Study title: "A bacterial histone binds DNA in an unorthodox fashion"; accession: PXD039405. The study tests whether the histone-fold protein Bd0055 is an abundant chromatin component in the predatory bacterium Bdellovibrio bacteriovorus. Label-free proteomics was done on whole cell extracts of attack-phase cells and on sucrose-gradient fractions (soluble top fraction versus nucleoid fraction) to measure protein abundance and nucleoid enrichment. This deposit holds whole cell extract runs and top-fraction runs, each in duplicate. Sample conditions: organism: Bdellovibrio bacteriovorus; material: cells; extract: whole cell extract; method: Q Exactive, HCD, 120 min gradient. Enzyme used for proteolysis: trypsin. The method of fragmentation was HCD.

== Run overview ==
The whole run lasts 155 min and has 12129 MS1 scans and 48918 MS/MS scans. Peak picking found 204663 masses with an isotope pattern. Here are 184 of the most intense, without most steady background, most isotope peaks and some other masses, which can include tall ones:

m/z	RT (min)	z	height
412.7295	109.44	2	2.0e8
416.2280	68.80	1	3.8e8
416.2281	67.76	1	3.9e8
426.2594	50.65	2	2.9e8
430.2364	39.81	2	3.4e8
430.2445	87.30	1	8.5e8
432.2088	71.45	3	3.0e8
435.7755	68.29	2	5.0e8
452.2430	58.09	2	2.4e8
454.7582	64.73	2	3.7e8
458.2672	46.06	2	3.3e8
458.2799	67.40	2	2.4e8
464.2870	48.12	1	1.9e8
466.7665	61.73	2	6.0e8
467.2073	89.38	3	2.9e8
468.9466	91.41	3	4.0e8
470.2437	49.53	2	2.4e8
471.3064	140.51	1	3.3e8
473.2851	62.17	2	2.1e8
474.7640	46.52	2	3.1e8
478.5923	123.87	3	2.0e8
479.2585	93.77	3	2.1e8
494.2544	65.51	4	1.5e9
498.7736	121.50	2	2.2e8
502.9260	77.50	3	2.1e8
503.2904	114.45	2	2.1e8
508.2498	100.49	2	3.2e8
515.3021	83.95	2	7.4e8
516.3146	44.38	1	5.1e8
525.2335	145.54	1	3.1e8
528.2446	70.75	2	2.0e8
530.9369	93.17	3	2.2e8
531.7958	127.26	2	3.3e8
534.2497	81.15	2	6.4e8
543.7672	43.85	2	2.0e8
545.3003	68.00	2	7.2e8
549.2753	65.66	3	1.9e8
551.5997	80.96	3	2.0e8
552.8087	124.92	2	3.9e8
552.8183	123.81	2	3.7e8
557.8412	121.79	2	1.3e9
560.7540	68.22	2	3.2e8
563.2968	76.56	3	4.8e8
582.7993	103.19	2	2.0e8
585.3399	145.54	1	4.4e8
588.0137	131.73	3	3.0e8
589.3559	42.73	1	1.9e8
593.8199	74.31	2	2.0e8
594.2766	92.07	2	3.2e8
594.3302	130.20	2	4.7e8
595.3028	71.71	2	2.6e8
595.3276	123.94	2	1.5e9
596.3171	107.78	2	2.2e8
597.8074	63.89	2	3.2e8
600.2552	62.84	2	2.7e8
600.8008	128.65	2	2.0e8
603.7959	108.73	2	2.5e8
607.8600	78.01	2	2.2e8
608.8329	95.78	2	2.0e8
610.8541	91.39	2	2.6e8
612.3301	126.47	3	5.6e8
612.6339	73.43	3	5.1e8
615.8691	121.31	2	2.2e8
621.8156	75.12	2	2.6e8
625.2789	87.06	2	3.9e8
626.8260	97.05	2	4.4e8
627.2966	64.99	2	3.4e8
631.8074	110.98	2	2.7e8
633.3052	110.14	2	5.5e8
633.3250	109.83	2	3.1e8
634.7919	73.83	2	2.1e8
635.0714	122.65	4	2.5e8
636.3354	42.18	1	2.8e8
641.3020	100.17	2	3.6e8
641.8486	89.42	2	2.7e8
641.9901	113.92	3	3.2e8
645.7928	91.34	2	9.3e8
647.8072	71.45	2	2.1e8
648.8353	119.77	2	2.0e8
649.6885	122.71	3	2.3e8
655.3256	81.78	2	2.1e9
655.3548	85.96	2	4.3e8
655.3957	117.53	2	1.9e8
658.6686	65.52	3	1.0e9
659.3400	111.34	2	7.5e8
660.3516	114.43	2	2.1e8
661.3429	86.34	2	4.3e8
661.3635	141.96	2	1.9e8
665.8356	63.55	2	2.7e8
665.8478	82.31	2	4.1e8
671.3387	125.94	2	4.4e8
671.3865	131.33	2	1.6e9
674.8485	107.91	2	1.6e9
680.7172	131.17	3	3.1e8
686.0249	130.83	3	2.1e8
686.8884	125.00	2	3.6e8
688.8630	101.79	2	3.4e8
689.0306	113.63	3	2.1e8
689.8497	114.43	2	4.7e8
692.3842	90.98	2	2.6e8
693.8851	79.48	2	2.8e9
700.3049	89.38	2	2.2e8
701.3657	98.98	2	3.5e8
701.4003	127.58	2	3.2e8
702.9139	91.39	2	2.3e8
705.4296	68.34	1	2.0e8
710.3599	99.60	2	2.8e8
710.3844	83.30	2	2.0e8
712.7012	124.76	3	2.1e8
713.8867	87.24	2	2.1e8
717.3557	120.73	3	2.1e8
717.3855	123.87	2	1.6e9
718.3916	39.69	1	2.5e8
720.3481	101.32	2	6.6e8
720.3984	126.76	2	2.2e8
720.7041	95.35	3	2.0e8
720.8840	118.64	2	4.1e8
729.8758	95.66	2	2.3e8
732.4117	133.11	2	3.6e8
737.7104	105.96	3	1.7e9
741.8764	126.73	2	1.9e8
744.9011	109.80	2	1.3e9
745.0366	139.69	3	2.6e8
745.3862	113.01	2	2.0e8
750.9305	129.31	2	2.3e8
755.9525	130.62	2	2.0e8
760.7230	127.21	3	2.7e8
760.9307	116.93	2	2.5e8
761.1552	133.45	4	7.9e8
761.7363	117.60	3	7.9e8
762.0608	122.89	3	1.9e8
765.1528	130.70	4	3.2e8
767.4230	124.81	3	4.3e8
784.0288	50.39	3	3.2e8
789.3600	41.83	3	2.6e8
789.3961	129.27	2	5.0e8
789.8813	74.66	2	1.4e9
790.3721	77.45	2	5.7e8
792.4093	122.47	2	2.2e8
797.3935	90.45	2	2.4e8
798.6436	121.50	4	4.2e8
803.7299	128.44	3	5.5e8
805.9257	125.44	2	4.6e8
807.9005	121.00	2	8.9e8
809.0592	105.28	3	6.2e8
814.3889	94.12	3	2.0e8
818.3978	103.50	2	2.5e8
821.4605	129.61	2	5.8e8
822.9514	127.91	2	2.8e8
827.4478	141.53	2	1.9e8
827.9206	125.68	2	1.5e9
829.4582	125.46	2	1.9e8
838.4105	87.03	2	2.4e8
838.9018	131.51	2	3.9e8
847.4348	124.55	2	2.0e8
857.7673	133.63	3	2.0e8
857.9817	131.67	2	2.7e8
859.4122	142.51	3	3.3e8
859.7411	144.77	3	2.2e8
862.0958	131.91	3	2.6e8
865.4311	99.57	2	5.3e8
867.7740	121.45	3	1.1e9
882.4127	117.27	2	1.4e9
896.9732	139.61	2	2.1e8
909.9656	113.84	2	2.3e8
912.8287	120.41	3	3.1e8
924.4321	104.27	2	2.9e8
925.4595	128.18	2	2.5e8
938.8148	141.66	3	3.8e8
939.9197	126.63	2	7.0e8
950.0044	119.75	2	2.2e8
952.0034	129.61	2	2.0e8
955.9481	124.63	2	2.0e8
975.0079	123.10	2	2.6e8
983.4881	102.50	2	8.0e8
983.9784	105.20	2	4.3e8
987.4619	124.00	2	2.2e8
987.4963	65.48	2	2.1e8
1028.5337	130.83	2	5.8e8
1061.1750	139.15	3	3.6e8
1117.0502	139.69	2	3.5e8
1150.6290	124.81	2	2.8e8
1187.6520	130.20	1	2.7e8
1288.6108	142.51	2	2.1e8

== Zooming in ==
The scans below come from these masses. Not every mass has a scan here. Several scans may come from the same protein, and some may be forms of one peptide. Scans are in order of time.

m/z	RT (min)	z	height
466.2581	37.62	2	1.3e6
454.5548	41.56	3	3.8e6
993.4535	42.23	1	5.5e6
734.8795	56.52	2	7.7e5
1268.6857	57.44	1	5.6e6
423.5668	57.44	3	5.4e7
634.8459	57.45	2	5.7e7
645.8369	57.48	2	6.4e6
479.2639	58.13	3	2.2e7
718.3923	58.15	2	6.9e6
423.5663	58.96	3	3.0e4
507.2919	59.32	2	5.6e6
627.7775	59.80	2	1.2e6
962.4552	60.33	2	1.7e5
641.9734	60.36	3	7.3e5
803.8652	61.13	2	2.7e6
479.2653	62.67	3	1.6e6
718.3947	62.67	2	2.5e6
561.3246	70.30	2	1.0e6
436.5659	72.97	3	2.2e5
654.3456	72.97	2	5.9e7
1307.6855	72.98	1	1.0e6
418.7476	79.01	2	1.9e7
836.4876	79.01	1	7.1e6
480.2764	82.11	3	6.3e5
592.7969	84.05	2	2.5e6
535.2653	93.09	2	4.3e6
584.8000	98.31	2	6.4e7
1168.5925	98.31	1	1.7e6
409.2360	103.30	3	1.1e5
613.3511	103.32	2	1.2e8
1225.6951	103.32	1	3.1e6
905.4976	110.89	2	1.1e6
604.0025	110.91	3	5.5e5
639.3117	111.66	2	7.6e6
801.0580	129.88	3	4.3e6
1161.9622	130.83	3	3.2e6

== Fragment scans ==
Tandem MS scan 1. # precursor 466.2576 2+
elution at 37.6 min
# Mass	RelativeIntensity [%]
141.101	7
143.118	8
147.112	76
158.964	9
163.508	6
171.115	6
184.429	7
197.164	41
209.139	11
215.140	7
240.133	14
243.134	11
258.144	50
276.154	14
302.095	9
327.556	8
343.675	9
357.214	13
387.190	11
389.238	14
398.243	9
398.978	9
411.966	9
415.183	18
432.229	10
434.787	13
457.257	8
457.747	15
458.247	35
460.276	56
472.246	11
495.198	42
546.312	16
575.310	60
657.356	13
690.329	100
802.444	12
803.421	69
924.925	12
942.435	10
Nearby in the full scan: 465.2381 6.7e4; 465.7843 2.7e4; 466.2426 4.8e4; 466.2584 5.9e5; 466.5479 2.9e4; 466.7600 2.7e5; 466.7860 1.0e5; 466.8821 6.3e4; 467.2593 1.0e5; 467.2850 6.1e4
First choice: KVEDAELK
Probability: 0.90
Annotation: y1 147.112, y3 389.238, y4 460.276, y5 575.310, y7 803.421, b3 357.214, b4 472.246, y6-H2O++ 343.675, parent-H2O++ 457.257, parent-NH3++ 457.747, internal VEDA 415.183

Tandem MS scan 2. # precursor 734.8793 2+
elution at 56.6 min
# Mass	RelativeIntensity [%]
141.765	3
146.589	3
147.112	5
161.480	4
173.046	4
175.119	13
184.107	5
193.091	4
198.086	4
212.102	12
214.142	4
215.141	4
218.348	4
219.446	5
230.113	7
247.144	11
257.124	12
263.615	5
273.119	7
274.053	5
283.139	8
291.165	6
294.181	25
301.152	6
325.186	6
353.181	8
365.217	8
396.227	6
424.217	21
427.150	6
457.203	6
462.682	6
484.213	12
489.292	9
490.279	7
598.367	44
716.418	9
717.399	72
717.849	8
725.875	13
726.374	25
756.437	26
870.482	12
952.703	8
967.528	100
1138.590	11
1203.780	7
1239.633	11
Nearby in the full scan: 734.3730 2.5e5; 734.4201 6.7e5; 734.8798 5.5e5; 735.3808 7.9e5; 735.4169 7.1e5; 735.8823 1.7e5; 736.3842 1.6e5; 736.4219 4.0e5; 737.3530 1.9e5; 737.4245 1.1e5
First choice: QTTGNPNSAPVNLR
Probability: 0.99
Annotation: y1 175.119, y5 598.367, y7 756.437, y8 870.482, y9 967.528, y11 1138.590, y12 1239.633, b2 230.113, b2-H2O 212.102, b5-H2O 484.213, parent-H2O++ 725.875, parent-NH3++ 726.374, internal TGN 273.119

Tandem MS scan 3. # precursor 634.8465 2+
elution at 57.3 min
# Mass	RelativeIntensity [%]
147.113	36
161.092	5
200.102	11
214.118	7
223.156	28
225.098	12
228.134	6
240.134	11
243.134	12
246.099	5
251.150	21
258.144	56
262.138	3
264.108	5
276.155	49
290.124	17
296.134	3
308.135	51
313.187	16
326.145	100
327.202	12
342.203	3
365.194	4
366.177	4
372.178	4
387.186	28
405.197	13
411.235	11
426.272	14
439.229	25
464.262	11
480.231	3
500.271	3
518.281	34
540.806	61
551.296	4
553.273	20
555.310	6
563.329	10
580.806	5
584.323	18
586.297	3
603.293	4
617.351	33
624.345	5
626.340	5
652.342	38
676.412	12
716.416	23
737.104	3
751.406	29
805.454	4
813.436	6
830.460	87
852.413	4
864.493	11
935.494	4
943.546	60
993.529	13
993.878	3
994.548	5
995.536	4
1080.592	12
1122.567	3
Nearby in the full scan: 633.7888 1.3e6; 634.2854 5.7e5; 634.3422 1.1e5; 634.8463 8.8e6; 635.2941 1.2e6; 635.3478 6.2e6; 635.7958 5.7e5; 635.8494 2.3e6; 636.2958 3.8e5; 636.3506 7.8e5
First choice: TSHINVVLEEK
Probability: 0.99
Annotation: y1 147.113, y2 276.155, y3 405.197, y4 518.281, y5 617.351, y6 716.416, y7 830.460, y8 943.546, y9 1080.592, y9++ 540.806, y10++ 584.323, b3 326.145, b4 439.229, b5 553.273, b6 652.342, b7 751.406, b8 864.493, b9 993.529, b10 1122.567, y2-H2O 258.144, y3-H2O 387.186, y4-H2O 500.271, y7-NH3 813.436, b3-H2O 308.135, a2 161.092, a4 411.235, a6 624.345, parent-NH3++ 626.340, internal NV 214.118, internal HI-CO 223.156, internal SH 225.098, internal IN 228.134, internal LE 243.134, internal HI 251.150, internal NVV 313.187, internal INV 327.202, internal VLE 342.203, internal HIN 365.194, internal LEE 372.178, internal INVV 426.272, internal HINV 464.262

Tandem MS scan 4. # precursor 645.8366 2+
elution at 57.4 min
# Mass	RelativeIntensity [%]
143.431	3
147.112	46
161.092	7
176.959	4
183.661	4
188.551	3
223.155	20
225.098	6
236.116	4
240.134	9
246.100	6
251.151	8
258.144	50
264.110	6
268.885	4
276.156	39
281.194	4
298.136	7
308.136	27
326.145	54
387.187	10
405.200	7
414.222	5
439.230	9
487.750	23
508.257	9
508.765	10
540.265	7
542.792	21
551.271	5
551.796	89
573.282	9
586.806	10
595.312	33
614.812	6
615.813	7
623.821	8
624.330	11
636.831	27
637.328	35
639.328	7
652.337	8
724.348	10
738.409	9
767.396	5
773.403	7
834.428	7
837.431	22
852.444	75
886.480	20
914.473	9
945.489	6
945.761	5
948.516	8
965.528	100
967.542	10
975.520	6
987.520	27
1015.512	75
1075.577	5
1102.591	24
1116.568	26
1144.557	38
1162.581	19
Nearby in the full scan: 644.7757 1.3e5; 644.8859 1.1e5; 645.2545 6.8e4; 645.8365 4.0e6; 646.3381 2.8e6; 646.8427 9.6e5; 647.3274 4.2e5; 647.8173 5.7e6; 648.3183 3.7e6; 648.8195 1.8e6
First choice: no peptide assigned

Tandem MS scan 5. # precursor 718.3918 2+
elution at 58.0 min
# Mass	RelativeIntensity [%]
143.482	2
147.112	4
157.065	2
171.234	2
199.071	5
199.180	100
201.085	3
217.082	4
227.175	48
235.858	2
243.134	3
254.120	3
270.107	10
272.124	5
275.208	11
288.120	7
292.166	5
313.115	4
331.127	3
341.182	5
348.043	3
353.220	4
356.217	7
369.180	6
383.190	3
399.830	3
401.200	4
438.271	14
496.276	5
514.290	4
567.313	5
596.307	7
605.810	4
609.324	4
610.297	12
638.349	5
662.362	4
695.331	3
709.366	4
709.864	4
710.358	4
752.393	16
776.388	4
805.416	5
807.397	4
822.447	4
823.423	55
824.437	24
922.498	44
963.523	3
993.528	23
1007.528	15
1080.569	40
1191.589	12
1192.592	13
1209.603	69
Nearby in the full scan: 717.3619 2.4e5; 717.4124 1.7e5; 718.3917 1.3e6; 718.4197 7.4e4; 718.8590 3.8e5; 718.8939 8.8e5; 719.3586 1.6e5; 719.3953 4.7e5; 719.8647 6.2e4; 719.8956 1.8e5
First choice: LIESAVANAEYKK
Probability: 0.99
Annotation: y1 147.112, y2 275.208, y3 438.271, y4 567.313, y5 638.349, y6 752.393, y7 823.423, y8 922.498, y9 993.528, y10 1080.569, y11 1209.603, b2 227.175, b3 356.217, b5 514.290, y7-H2O 805.416, y11-H2O 1191.589, y11-NH3 1192.592, y11-H2O++ 596.307, b5-H2O 496.276, a2 199.180, internal ES-H2O 199.071, internal AE 201.085, internal ES 217.082, internal IE 243.134, internal ESA-H2O 270.107, internal ESA 288.120, internal YK 292.166, internal IESA 401.200

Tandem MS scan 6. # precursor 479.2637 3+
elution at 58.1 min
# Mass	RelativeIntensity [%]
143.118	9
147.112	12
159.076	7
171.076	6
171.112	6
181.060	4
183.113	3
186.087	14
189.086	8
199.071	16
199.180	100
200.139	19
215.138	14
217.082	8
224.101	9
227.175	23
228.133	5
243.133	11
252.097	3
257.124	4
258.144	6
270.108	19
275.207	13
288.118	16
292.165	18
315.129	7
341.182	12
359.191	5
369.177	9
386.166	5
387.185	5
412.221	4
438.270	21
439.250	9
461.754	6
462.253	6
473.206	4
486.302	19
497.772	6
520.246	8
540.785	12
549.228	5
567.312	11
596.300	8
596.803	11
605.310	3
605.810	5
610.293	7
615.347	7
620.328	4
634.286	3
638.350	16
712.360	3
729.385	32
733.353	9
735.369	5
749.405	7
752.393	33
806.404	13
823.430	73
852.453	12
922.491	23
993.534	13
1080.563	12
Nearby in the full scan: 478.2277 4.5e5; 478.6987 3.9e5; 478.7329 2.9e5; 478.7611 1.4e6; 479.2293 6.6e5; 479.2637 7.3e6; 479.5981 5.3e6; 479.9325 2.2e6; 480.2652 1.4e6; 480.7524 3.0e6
The same neutral mass as scan 5, in a different charge state and at about the same time. Shared peaks include scan 5's y3, y4, y5, y6, y7, y8, y9 and y10.
First choice: LIESAVANAEYKK
Probability: 0.99
Annotation: y1 147.112, y2 275.207, y3 438.270, y4 567.312, y5 638.350, y6 752.393, y7 823.430, y7++ 412.221, y8 922.491, y8++ 461.754, y9 993.534, y10 1080.563, y10++ 540.785, y11++ 605.310, b2 227.175, y6-NH3 735.369, y7-NH3 806.404, y11-H2O++ 596.300, a2 199.180, internal AV-CO 143.118, internal SA 159.076, internal AV 171.112, internal AN 186.087, internal ES-CO 189.086, internal ES-H2O 199.071, internal IE-CO 215.138, internal ES 217.082, internal IE 243.133, internal ANA 257.124, internal SAV 258.144, internal ESA-H2O 270.108, internal ESA 288.118, internal YK 292.165, internal NAE 315.129, internal ANAE 386.166, internal ESAV 387.185, y8++ M+1 462.253, y11-H2O++ M+1 596.803

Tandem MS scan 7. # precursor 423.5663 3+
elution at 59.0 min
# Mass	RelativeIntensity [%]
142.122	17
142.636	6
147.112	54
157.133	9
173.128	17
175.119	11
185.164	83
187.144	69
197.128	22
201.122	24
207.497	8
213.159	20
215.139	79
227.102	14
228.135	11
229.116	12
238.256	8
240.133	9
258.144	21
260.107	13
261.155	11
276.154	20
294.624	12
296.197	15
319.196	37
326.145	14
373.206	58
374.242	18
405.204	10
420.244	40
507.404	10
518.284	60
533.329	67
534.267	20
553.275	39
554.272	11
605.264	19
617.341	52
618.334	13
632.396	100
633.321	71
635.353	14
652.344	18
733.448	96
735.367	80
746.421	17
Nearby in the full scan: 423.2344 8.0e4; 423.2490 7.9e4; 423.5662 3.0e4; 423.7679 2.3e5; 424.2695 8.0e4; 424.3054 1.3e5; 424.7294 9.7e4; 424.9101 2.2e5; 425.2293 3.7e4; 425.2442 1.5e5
The same neutral mass as scan 3, at another charge, but 2 min later. Recurring here: scan 3's b3, b5, b6, y1, y2, y3, y4 and y5.
First choice: TSHINVVLEEK
Probability: 0.99
Annotation: y1 147.112, y2 276.154, y3 405.204, y4 518.284, y5 617.341, b3 326.145, b5 553.275, b6 652.344, y2-H2O 258.144

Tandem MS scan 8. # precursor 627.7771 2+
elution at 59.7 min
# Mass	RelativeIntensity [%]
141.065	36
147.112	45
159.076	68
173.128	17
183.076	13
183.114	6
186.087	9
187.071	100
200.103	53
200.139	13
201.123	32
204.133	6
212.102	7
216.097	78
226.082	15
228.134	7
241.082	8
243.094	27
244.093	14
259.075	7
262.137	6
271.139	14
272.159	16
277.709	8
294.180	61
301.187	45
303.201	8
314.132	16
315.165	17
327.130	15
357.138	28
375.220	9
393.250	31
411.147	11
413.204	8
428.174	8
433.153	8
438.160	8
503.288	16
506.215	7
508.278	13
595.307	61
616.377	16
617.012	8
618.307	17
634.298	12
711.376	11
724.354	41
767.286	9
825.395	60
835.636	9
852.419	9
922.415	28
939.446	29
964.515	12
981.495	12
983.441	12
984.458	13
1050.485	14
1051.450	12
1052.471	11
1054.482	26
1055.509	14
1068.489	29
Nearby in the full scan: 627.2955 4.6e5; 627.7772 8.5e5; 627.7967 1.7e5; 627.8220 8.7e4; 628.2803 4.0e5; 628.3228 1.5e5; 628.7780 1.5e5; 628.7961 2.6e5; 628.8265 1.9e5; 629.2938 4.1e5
First choice: GEENTESDVFK
Probability: 0.99
Annotation: y1 147.112, y2 294.180, y3 393.250, y4 508.278, y5 595.307, y6 724.354, y7 825.395, y7++ 413.204, y8 939.446, y9 1068.489, b2 187.071, y8-NH3 922.415, y9-H2O 1050.485, y9-NH3 1051.450, a2 159.076, internal NT 216.097, internal EN-H2O 226.082, internal EN 244.093, internal TESD 433.153

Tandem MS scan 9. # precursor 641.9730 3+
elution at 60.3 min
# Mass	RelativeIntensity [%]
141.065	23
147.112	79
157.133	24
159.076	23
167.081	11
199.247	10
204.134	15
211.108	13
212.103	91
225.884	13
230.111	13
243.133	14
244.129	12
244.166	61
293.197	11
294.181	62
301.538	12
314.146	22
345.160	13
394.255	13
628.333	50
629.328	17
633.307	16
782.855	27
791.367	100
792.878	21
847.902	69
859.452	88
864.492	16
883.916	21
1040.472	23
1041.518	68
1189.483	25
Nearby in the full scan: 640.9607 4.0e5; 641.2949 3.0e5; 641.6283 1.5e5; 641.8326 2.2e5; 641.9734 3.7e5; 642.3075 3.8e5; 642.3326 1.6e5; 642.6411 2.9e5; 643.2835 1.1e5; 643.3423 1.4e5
First choice: GTAIGNRGEENTESDVFK
Probability: 0.90
Annotation: y1 147.112, y2 294.181, y15++ 847.902, b2 159.076, b3 230.111, b2-H2O 141.065, b3-H2O 212.103

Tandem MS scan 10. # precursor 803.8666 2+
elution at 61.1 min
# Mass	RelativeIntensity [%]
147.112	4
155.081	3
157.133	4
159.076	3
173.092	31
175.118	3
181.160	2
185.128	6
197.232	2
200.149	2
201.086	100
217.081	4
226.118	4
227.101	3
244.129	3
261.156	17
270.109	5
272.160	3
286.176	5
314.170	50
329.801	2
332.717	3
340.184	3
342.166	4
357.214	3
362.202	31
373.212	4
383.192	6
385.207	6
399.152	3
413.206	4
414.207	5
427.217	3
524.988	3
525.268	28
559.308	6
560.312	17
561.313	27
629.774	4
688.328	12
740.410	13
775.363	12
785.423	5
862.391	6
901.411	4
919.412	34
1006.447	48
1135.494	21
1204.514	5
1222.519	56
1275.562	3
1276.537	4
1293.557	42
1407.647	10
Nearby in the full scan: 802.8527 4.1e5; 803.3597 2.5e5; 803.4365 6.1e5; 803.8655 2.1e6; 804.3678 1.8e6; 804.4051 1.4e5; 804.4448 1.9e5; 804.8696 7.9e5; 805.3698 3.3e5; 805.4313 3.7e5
First choice: AELASESGSSYYTNK
Probability: 0.99
Annotation: y1 147.112, y2 261.156, y3 362.202, y4 525.268, y6 775.363, y7 862.391, y9 1006.447, y10 1135.494, y11 1222.519, y12 1293.557, b2 201.086, b3 314.170, b4 385.207, y2-NH3 244.129, y8-H2O 901.411, y11-H2O 1204.514, y12-H2O 1275.562, y12-NH3 1276.537, a2 173.092, a3 286.176, a4 357.214, internal LA-CO 157.133, internal AS 159.076, internal LA 185.128, internal SE 217.081, internal LAS 272.160

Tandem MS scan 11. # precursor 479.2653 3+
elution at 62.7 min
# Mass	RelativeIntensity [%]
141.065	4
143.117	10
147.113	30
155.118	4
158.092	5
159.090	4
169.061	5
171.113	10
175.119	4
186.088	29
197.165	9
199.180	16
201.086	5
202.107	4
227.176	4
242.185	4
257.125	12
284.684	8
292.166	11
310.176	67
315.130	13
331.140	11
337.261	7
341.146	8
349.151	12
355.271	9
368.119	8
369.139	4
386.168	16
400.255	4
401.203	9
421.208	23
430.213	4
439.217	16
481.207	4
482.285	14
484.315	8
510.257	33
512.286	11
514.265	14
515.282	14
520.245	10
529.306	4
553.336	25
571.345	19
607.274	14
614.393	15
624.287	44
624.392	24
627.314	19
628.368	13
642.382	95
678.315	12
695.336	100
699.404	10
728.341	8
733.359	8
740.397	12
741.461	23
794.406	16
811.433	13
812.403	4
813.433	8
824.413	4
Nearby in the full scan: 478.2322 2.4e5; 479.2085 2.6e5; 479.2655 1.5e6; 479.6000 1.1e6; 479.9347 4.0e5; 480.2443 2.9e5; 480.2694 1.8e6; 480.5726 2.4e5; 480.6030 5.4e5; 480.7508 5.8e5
First choice: KLIESAVANAEYK
Probability: 0.99
Annotation: y1 147.113, y2 310.176, y3 439.217, y4 510.257, y6 695.336, y7 794.406, b2 242.185, b3 355.271, b4 484.315, b5 571.345, b6 642.382, y2-H2O 292.166, y3-H2O 421.208, y5-NH3 607.274, y6-NH3 678.315, b3-H2O 337.261, b5-H2O 553.336, internal AV-CO 143.117, internal AN-CO 158.092, internal AV 171.113, internal AN 186.088, internal LI-CO 199.180, internal AE 201.086, internal LI 227.176, internal ANA 257.125, internal NAE 315.130, internal ANAE 386.168, internal IESA 401.203

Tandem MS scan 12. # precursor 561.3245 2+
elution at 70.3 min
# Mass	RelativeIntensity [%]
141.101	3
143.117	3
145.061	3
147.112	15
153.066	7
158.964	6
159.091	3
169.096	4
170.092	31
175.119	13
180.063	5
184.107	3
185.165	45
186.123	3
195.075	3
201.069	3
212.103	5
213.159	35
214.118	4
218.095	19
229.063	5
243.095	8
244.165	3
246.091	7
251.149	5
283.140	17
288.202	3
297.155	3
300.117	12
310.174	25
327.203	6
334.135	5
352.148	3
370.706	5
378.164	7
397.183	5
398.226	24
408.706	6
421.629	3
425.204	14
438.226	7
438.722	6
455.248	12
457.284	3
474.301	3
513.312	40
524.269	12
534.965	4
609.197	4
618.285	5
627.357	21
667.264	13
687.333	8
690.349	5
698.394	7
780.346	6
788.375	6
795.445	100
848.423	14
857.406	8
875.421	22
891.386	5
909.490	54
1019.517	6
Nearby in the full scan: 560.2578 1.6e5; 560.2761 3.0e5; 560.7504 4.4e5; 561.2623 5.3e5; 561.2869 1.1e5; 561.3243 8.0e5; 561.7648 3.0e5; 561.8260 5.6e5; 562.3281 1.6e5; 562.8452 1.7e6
First choice: IVNPANPAGLR
Probability: 0.99
Annotation: y1 175.119, y2 288.202, y5 513.312, y6 627.357, y7 698.394, y8 795.445, y8++ 398.226, y9 909.490, y9++ 455.248, b2 213.159, b3 327.203, b3-NH3 310.174, a2 185.165, internal PA-CO 141.101, internal PA 169.096, internal NP-CO 184.107, internal VN-CO 186.123, internal NP 212.103, internal VN 214.118, internal NPA 283.140, internal NPAN 397.183

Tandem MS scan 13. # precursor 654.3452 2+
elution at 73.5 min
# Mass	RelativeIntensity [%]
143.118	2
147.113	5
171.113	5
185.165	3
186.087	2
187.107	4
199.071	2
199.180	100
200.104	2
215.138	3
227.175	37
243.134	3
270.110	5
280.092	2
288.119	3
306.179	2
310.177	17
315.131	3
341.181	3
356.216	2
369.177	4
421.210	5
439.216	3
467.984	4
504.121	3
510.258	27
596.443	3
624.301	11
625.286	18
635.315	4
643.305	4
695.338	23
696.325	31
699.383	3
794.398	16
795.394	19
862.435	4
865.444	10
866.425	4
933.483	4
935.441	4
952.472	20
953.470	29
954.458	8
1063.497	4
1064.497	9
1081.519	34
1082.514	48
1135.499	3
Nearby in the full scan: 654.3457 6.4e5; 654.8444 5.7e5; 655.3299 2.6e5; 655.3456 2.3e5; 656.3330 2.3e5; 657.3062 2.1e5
Compared with scan 5, this peptide measures about 128.09 Da lighter. Recurring here: scan 5's b2, b3 and y1. Shifted by that mass: that scan's y3 to 310.177 (y2 here), y4 to 439.216 (y3 here), y5 to 510.258 (y4 here), y6 to 624.301 (y5 here), y7 to 695.338 (y6 here).
First choice: LIESAVANAEYK
Probability: 0.99
Annotation: y1 147.113, y2 310.177, y3 439.216, y4 510.258, y5 624.301, y6 695.338, y7 794.398, y8 865.444, y9 952.472, y10 1081.519, b2 227.175, b3 356.216, y3-H2O 421.210, y9-NH3 935.441, y10-H2O 1063.497, y10-NH3 1064.497, a2 199.180, internal AV-CO 143.118, internal AV 171.113, internal AN 186.087, internal IE-CO 215.138, internal IE 243.134, internal ESA-H2O 270.110, internal ESA 288.119, internal NAE 315.131

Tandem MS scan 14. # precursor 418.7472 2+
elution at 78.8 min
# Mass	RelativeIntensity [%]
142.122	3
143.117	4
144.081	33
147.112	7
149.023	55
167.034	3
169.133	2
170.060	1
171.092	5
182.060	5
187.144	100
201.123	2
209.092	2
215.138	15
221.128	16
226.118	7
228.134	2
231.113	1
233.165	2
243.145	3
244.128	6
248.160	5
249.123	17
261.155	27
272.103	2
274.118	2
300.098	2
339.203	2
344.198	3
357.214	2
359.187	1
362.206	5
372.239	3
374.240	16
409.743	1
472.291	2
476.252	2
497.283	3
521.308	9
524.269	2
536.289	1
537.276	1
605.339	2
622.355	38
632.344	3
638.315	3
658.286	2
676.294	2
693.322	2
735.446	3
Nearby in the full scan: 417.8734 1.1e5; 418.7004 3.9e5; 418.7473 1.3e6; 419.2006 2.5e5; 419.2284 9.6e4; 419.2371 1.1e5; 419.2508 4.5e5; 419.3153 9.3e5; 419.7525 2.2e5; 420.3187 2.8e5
First choice: TLTFLNK
Probability: 0.99
Annotation: y1 147.112, y2 261.155, y3 374.240, y4 521.308, y5 622.355, y6 735.446, b2 215.138, y2-H2O 243.145, y2-NH3 244.128, y3-NH3 357.214, a2 187.144, parent-H2O++ 409.743, internal TF-CO 221.128, internal LN 228.134, internal TF-H2O 231.113, internal TF 249.123, internal LTF-H2O 344.198, internal LTF 362.206, internal TFLN 476.252

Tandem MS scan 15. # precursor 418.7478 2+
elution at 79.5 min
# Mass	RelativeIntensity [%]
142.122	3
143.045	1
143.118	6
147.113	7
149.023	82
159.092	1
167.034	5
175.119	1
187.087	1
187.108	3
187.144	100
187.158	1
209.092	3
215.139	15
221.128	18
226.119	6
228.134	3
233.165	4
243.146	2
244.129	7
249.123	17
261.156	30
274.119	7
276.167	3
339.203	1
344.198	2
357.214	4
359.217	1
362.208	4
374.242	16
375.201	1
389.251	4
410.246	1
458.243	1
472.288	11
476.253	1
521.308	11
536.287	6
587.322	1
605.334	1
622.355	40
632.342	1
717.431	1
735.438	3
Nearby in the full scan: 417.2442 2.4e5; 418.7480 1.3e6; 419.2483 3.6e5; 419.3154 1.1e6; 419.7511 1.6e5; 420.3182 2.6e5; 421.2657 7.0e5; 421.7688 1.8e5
The same precursor as scan 14. The peaks in common include scan 14's b2, y1, y2, y3, y4, y5 and y6.
First choice: TLTFLNK
Probability: 0.99
Annotation: y1 147.113, y2 261.156, y3 374.242, y4 521.308, y5 622.355, y6 735.438, b2 215.139, y2-H2O 243.146, y2-NH3 244.129, y3-NH3 357.214, y5-NH3 605.334, y6-H2O 717.431, y6-H2O++ 359.217, a2 187.144, internal TF-CO 221.128, internal LN 228.134, internal TF 249.123, internal LTF-H2O 344.198, internal LTF 362.208, internal FLN 375.201, internal TFLN 476.253

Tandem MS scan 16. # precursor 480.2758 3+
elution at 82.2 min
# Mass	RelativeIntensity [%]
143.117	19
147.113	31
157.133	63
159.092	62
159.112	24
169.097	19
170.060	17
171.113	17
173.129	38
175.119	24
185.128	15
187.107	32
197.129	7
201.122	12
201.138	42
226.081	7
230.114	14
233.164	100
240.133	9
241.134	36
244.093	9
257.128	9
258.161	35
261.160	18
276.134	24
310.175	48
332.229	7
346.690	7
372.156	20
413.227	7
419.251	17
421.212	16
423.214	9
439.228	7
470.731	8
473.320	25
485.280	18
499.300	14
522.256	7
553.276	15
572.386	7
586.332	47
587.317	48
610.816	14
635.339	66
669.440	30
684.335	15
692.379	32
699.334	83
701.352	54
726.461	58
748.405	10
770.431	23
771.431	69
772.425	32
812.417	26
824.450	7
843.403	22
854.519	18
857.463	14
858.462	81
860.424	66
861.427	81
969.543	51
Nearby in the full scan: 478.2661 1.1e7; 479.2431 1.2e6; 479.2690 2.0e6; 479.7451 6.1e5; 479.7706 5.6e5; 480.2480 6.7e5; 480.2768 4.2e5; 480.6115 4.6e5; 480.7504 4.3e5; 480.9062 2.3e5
First choice: AIWVDQGPVLK(cam)R
Probability: 0.70
Competing matches: anything else (prob. 0.30)
Annotation: y1 175.119, y3 473.320, y4 572.386, y5 669.440, y6 726.461, y7 854.519, y8 969.543, y8++ 485.280, b2 185.128, y7-NH3++ 419.251, a2 157.133, Imm-W 159.092

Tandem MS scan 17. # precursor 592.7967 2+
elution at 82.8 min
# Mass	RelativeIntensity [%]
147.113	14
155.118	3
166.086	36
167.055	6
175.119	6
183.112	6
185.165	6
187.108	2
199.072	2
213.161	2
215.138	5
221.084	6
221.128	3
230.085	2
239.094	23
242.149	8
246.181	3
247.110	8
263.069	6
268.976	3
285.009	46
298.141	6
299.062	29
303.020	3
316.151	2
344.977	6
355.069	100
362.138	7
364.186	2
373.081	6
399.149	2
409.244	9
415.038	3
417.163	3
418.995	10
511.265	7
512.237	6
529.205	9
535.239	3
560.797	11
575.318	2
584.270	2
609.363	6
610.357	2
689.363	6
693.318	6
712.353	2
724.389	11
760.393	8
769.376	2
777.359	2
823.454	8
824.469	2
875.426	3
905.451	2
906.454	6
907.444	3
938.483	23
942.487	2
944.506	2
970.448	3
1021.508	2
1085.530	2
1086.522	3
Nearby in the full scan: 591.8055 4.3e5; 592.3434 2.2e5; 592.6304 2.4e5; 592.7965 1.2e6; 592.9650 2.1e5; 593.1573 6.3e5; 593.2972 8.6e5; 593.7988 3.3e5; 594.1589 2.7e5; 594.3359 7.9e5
First choice: VM(ox)DVDSLYVK
Probability: 0.99
Annotation: y1 147.113, y2 246.181, y3 409.244, y5 609.363, y6 724.389, y7 823.454, y8 938.483, y9 1085.530, b2 247.110, b3 362.138, b2-CH4SO 183.112, b3-CH4SO 298.141, b5-CH4SO 512.237, b7-CH4SO 712.353, parent-CH4SO++ 560.797

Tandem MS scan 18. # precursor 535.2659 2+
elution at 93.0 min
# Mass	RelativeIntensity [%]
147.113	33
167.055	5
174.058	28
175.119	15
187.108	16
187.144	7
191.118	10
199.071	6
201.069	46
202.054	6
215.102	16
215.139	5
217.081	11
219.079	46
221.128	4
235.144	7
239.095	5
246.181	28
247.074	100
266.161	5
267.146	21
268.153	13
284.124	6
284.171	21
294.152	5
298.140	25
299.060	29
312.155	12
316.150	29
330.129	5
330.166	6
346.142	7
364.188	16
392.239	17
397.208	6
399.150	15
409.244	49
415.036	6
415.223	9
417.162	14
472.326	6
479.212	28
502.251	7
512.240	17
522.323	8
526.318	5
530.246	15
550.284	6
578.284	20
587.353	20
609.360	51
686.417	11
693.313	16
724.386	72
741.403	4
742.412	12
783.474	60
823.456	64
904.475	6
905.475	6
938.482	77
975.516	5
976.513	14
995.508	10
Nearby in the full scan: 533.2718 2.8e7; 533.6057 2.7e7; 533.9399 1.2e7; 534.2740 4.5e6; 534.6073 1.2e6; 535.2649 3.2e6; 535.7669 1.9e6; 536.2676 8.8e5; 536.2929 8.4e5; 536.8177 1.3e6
Compared with scan 17, this peptide measures about 115.06 Da lighter. Shared peaks include scan 17's y1, y2, y3, y5, y6, y7 and y8. Shifted by that mass: scan 17's b3 to 247.074 (b2 here).
First choice: MDVDSLYVK
Probability: 0.99
Annotation: y1 147.113, y2 246.181, y3 409.244, y4 522.323, y5 609.360, y6 724.386, y7 823.456, y8 938.482, b2 247.074, b3 346.142, a2 219.079, internal DV-CO 187.108, internal DV 215.102, internal DSL-H2O 298.140, internal DSL 316.150, internal DVD 330.129, internal SLY 364.188, internal DVDS 417.162, internal DSLY 479.212

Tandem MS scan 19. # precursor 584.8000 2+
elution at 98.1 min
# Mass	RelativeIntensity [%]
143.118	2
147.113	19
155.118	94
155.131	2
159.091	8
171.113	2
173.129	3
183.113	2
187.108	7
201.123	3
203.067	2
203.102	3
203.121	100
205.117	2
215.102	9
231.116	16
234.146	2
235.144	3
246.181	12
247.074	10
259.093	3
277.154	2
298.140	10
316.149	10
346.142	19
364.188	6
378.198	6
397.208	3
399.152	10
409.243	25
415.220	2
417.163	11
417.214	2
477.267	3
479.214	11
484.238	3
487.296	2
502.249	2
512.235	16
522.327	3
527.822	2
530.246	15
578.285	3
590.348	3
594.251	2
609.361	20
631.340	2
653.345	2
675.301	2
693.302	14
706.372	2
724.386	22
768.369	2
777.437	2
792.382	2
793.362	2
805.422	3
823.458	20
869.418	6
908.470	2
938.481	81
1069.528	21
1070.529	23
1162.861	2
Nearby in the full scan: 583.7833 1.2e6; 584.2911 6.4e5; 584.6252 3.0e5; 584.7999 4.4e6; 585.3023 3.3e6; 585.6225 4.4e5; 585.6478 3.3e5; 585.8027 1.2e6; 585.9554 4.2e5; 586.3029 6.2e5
Relative to scan 17, this peptide measures about 15.99 Da lighter. The peaks in common include that scan's y1, y2, y3, y5, y6, y7 and y8. Moved by the same mass: that scan's b2 to 231.116, b3 to 346.142, y9 to 1069.528.
First choice: VMDVDSLYVK
Probability: 0.99
Annotation: y1 147.113, y2 246.181, y3 409.243, y4 522.327, y5 609.361, y6 724.386, y7 823.458, y8 938.481, y9 1069.528, b2 231.116, b3 346.142, y6-H2O 706.372, a2 203.121, internal SL-CO 173.129, internal SL-H2O 183.113, internal DV-CO 187.108, internal SL 201.123, internal DS 203.067, internal DV 215.102, internal MD 247.074, internal LY 277.154, internal DSL-H2O 298.140, internal DSL 316.149, internal SLY 364.188, internal VDSL 415.220, internal DVDS 417.163, internal DSLY 479.214, y9 M+1 1070.529

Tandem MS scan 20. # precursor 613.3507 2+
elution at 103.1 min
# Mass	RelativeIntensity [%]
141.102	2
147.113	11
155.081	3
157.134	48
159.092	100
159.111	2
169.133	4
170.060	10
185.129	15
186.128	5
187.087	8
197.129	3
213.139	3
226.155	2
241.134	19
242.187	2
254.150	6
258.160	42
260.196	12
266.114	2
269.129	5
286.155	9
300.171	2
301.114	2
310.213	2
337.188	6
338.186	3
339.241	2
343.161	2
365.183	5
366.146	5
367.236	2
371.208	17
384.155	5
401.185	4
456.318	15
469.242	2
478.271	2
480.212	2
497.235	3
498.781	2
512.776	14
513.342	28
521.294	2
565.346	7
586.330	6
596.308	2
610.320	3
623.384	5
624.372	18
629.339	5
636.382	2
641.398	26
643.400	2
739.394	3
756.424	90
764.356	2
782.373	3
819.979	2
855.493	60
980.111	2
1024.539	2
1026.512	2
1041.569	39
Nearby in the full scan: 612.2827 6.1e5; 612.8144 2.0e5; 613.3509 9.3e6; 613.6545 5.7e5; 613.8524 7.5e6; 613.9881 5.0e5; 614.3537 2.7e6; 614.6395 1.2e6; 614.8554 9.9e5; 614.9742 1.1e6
First choice: AIWVDQGPVLK
Probability: 0.99
Annotation: y1 147.113, y2 260.196, y4 456.318, y5 513.342, y6 641.398, y7 756.424, y8 855.493, y9 1041.569, y9++ 521.294, b2 185.129, b3 371.208, y2-H2O 242.187, y6-NH3 624.372, y7-NH3 739.394, y9-NH3 1024.539, y9-NH3++ 512.776, a2 157.134, internal GP 155.081, internal PV-CO 169.133, internal PV 197.129, internal GPV 254.150, internal WV-CO 258.160, internal WV 286.155, internal IW 300.171, internal DQG 301.114, internal PVL 310.213, internal VDQ 343.161, internal GPVL 367.236, internal WVD 401.185, Imm-W 159.092

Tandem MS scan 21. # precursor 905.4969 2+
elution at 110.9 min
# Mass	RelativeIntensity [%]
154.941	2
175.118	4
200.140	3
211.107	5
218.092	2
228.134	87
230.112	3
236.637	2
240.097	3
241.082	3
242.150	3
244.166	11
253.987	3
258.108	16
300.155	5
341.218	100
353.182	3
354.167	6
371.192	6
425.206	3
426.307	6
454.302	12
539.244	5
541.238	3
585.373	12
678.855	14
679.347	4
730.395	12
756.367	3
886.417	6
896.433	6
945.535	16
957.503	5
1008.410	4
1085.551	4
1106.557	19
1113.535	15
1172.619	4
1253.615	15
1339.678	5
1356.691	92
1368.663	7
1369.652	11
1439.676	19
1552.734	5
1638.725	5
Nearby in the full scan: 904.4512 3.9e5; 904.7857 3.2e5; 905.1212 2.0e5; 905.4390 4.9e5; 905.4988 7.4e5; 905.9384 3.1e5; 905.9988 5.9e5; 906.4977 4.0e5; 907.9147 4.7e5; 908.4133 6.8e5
First choice: VQLIPSSQGAVQMNLPK
Probability: 0.99
Annotation: y2 244.166, y6 730.395, y9 957.503, y11 1172.619, y13 1356.691, y13++ 678.855, b2 228.134, b3 341.218, b4 454.302, b13 1339.678, b2-NH3 211.107, a2 200.140, a4 426.307, internal QL 242.150

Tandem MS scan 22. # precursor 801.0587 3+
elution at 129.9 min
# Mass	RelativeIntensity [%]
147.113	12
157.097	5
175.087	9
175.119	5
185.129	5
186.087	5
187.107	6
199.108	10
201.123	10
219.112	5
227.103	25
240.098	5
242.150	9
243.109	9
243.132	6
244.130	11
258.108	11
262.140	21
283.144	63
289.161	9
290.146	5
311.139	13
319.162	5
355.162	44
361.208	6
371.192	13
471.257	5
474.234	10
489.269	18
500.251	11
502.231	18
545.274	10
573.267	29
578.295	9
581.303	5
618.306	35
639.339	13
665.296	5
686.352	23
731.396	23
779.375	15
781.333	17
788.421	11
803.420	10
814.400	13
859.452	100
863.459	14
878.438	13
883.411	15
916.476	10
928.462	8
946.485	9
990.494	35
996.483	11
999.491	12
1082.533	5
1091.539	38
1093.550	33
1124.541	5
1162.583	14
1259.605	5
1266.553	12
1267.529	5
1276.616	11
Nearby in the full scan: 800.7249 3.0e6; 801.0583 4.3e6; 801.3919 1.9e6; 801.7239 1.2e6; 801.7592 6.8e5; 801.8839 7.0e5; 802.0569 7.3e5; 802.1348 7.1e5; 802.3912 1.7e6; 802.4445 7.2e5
First choice: FYPEQFALQNATMGAIEQVDK with an M+1 precursor
Probability: 0.99
Annotation: y1 147.113, y2 262.140, y3 361.208, y4 489.269, y5 618.306, y6 731.396, y8 859.452, y9 990.494, y10 1091.539, y11 1162.583, y12 1276.616, b2 311.139, b5 665.296, b8 996.483, b9 1124.541, y2-H2O 244.130, y4-H2O 471.257, y12-NH3 1259.605, a2 283.144, internal AL 185.129, internal NA 186.087, internal PE-CO 199.108, internal FA 219.112, internal PE 227.103, internal EQ-H2O 240.098, internal LQ 242.150, internal QN 243.109, internal IE 243.132, internal EQ 258.108, internal PEQ 355.162, internal IEQ 371.192, internal PEQF 502.231, internal PEQFA 573.267, internal PEQFAL 686.352

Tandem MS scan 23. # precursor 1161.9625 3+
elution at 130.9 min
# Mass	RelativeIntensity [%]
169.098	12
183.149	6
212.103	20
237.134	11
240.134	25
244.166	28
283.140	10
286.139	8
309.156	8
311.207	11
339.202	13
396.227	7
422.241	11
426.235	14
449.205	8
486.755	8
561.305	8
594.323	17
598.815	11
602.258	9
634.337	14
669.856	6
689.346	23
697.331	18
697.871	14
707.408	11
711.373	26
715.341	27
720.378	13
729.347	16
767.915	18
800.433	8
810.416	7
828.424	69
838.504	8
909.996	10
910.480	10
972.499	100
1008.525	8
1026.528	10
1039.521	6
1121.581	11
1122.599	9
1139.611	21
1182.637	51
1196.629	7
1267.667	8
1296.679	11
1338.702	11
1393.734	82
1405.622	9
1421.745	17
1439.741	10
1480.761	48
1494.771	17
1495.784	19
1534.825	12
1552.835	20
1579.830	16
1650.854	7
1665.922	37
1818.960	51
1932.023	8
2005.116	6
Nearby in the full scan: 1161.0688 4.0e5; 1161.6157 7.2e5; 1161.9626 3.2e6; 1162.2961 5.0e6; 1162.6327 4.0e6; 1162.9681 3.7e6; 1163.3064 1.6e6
First choice: VHYDSILPTIGAATILPAAVSPNPLPSVGGTTEPK
Probability: 0.99
Annotation: y2 244.166, y7 689.346, y10 972.499, y10++ 486.755, y12 1182.637, y13 1296.679, y14 1393.734, y15 1480.761, y16 1579.830, y19 1818.960, b2 237.134, b5 602.258, b6 715.341, b7 828.424, b9 1026.528, b10 1139.611, b11 1196.629, b11++ 598.815, b12 1267.667, b12++ 634.337, b13 1338.702, b13++ 669.856, b14 1439.741, b14++ 720.378, b15 1552.835, b16 1665.922, b6-H2O 697.331, b7-H2O 810.416, b10-H2O++ 561.305, b14-H2O 1421.745, b14-H2O++ 711.373, b15-H2O 1534.825, b15-H2O++ 767.915, a7 800.433, internal PA 169.098, internal PN 212.103, internal PAA 240.134, internal PNP 309.156, internal PAAV 339.202, internal PNPL 422.241, internal PAAVS 426.235

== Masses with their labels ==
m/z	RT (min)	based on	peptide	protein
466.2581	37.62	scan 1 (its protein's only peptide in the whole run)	KVEDAELK	Peptidase M24 (A0A150WQ56) (rests on one peptide)
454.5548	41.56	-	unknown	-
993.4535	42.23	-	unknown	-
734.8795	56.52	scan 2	QTTGNPNSAPVNLR	Putative hemagglutinin/hemolysin-related protein (Q6MQ00)
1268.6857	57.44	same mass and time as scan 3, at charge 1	TSHINVVLEEK	rplV
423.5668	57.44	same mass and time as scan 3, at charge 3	TSHINVVLEEK	rplV
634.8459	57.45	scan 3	TSHINVVLEEK	rplV
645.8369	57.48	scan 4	unknown	-
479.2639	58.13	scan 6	LIESAVANAEYKK	rplV
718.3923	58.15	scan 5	LIESAVANAEYKK	rplV
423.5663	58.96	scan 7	TSHINVVLEEK	rplV
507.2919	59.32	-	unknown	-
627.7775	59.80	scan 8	GEENTESDVFK	Putative hemagglutinin/hemolysin-related protein (Q6MQ00)
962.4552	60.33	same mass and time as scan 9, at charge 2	GTAIGNRGEENTESDVFK	Putative hemagglutinin/hemolysin-related protein (Q6MQ00)
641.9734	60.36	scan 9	GTAIGNRGEENTESDVFK	Putative hemagglutinin/hemolysin-related protein (Q6MQ00)
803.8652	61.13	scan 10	AELASESGSSYYTNK	Putative hemagglutinin/hemolysin-related protein (Q6MQ00)
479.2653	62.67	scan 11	KLIESAVANAEYK	rplV
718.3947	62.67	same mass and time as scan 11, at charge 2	KLIESAVANAEYK	rplV
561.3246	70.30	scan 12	IVNPANPAGLR	Putative hemagglutinin/hemolysin-related protein (Q6MQ00)
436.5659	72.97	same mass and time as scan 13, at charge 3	LIESAVANAEYK	rplV
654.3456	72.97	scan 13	LIESAVANAEYK	rplV
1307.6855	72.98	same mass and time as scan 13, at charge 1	LIESAVANAEYK	rplV
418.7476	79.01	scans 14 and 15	TLTFLNK	rplV
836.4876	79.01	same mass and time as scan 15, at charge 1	TLTFLNK	rplV
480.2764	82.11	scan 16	AIWVDQGPVLK(cam)R (uncertain)	rplV, if the peptide is right
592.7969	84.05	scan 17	VM(ox)DVDSLYVK	rplV
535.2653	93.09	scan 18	MDVDSLYVK	rplV
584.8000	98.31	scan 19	VMDVDSLYVK	rplV
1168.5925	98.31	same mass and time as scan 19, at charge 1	VMDVDSLYVK	rplV
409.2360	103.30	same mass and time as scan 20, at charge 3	AIWVDQGPVLK	rplV
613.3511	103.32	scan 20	AIWVDQGPVLK	rplV
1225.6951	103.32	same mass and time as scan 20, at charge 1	AIWVDQGPVLK	rplV
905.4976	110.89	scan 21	VQLIPSSQGAVQMNLPK	Putative hemagglutinin/hemolysin-related protein (Q6MQ00)
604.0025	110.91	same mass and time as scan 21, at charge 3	VQLIPSSQGAVQMNLPK	Putative hemagglutinin/hemolysin-related protein (Q6MQ00)
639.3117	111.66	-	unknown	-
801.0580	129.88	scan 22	FYPEQFALQNATMGAIEQVDK with an M+1 precursor	Putative hemagglutinin/hemolysin-related protein (Q6MQ00)
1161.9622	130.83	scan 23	VHYDSILPTIGAATILPAAVSPNPLPSVGGTTEPK	Putative hemagglutinin/hemolysin-related protein (Q6MQ00)

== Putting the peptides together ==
- Scans 2, 8, 9, 10, 12, 21, 22 and 23: 8 peptides of Putative hemagglutinin/hemolysin-related protein (Bd0688, Q6MQ00). These scans cover residues 36-50, 66-86, 91-160, 643-656 and 855-865 of its 1067 residues.
- Scans 3, 5, 6, 7, 11, 13, 14, 15, 17, 18, 19 and 20: 8 peptides of Large ribosomal subunit protein uL22 (rplV, Q6MJ19). These scans cover residues 35-41, 49-83 and 100-110 of its 110 residues. Scan 16 may belong here too.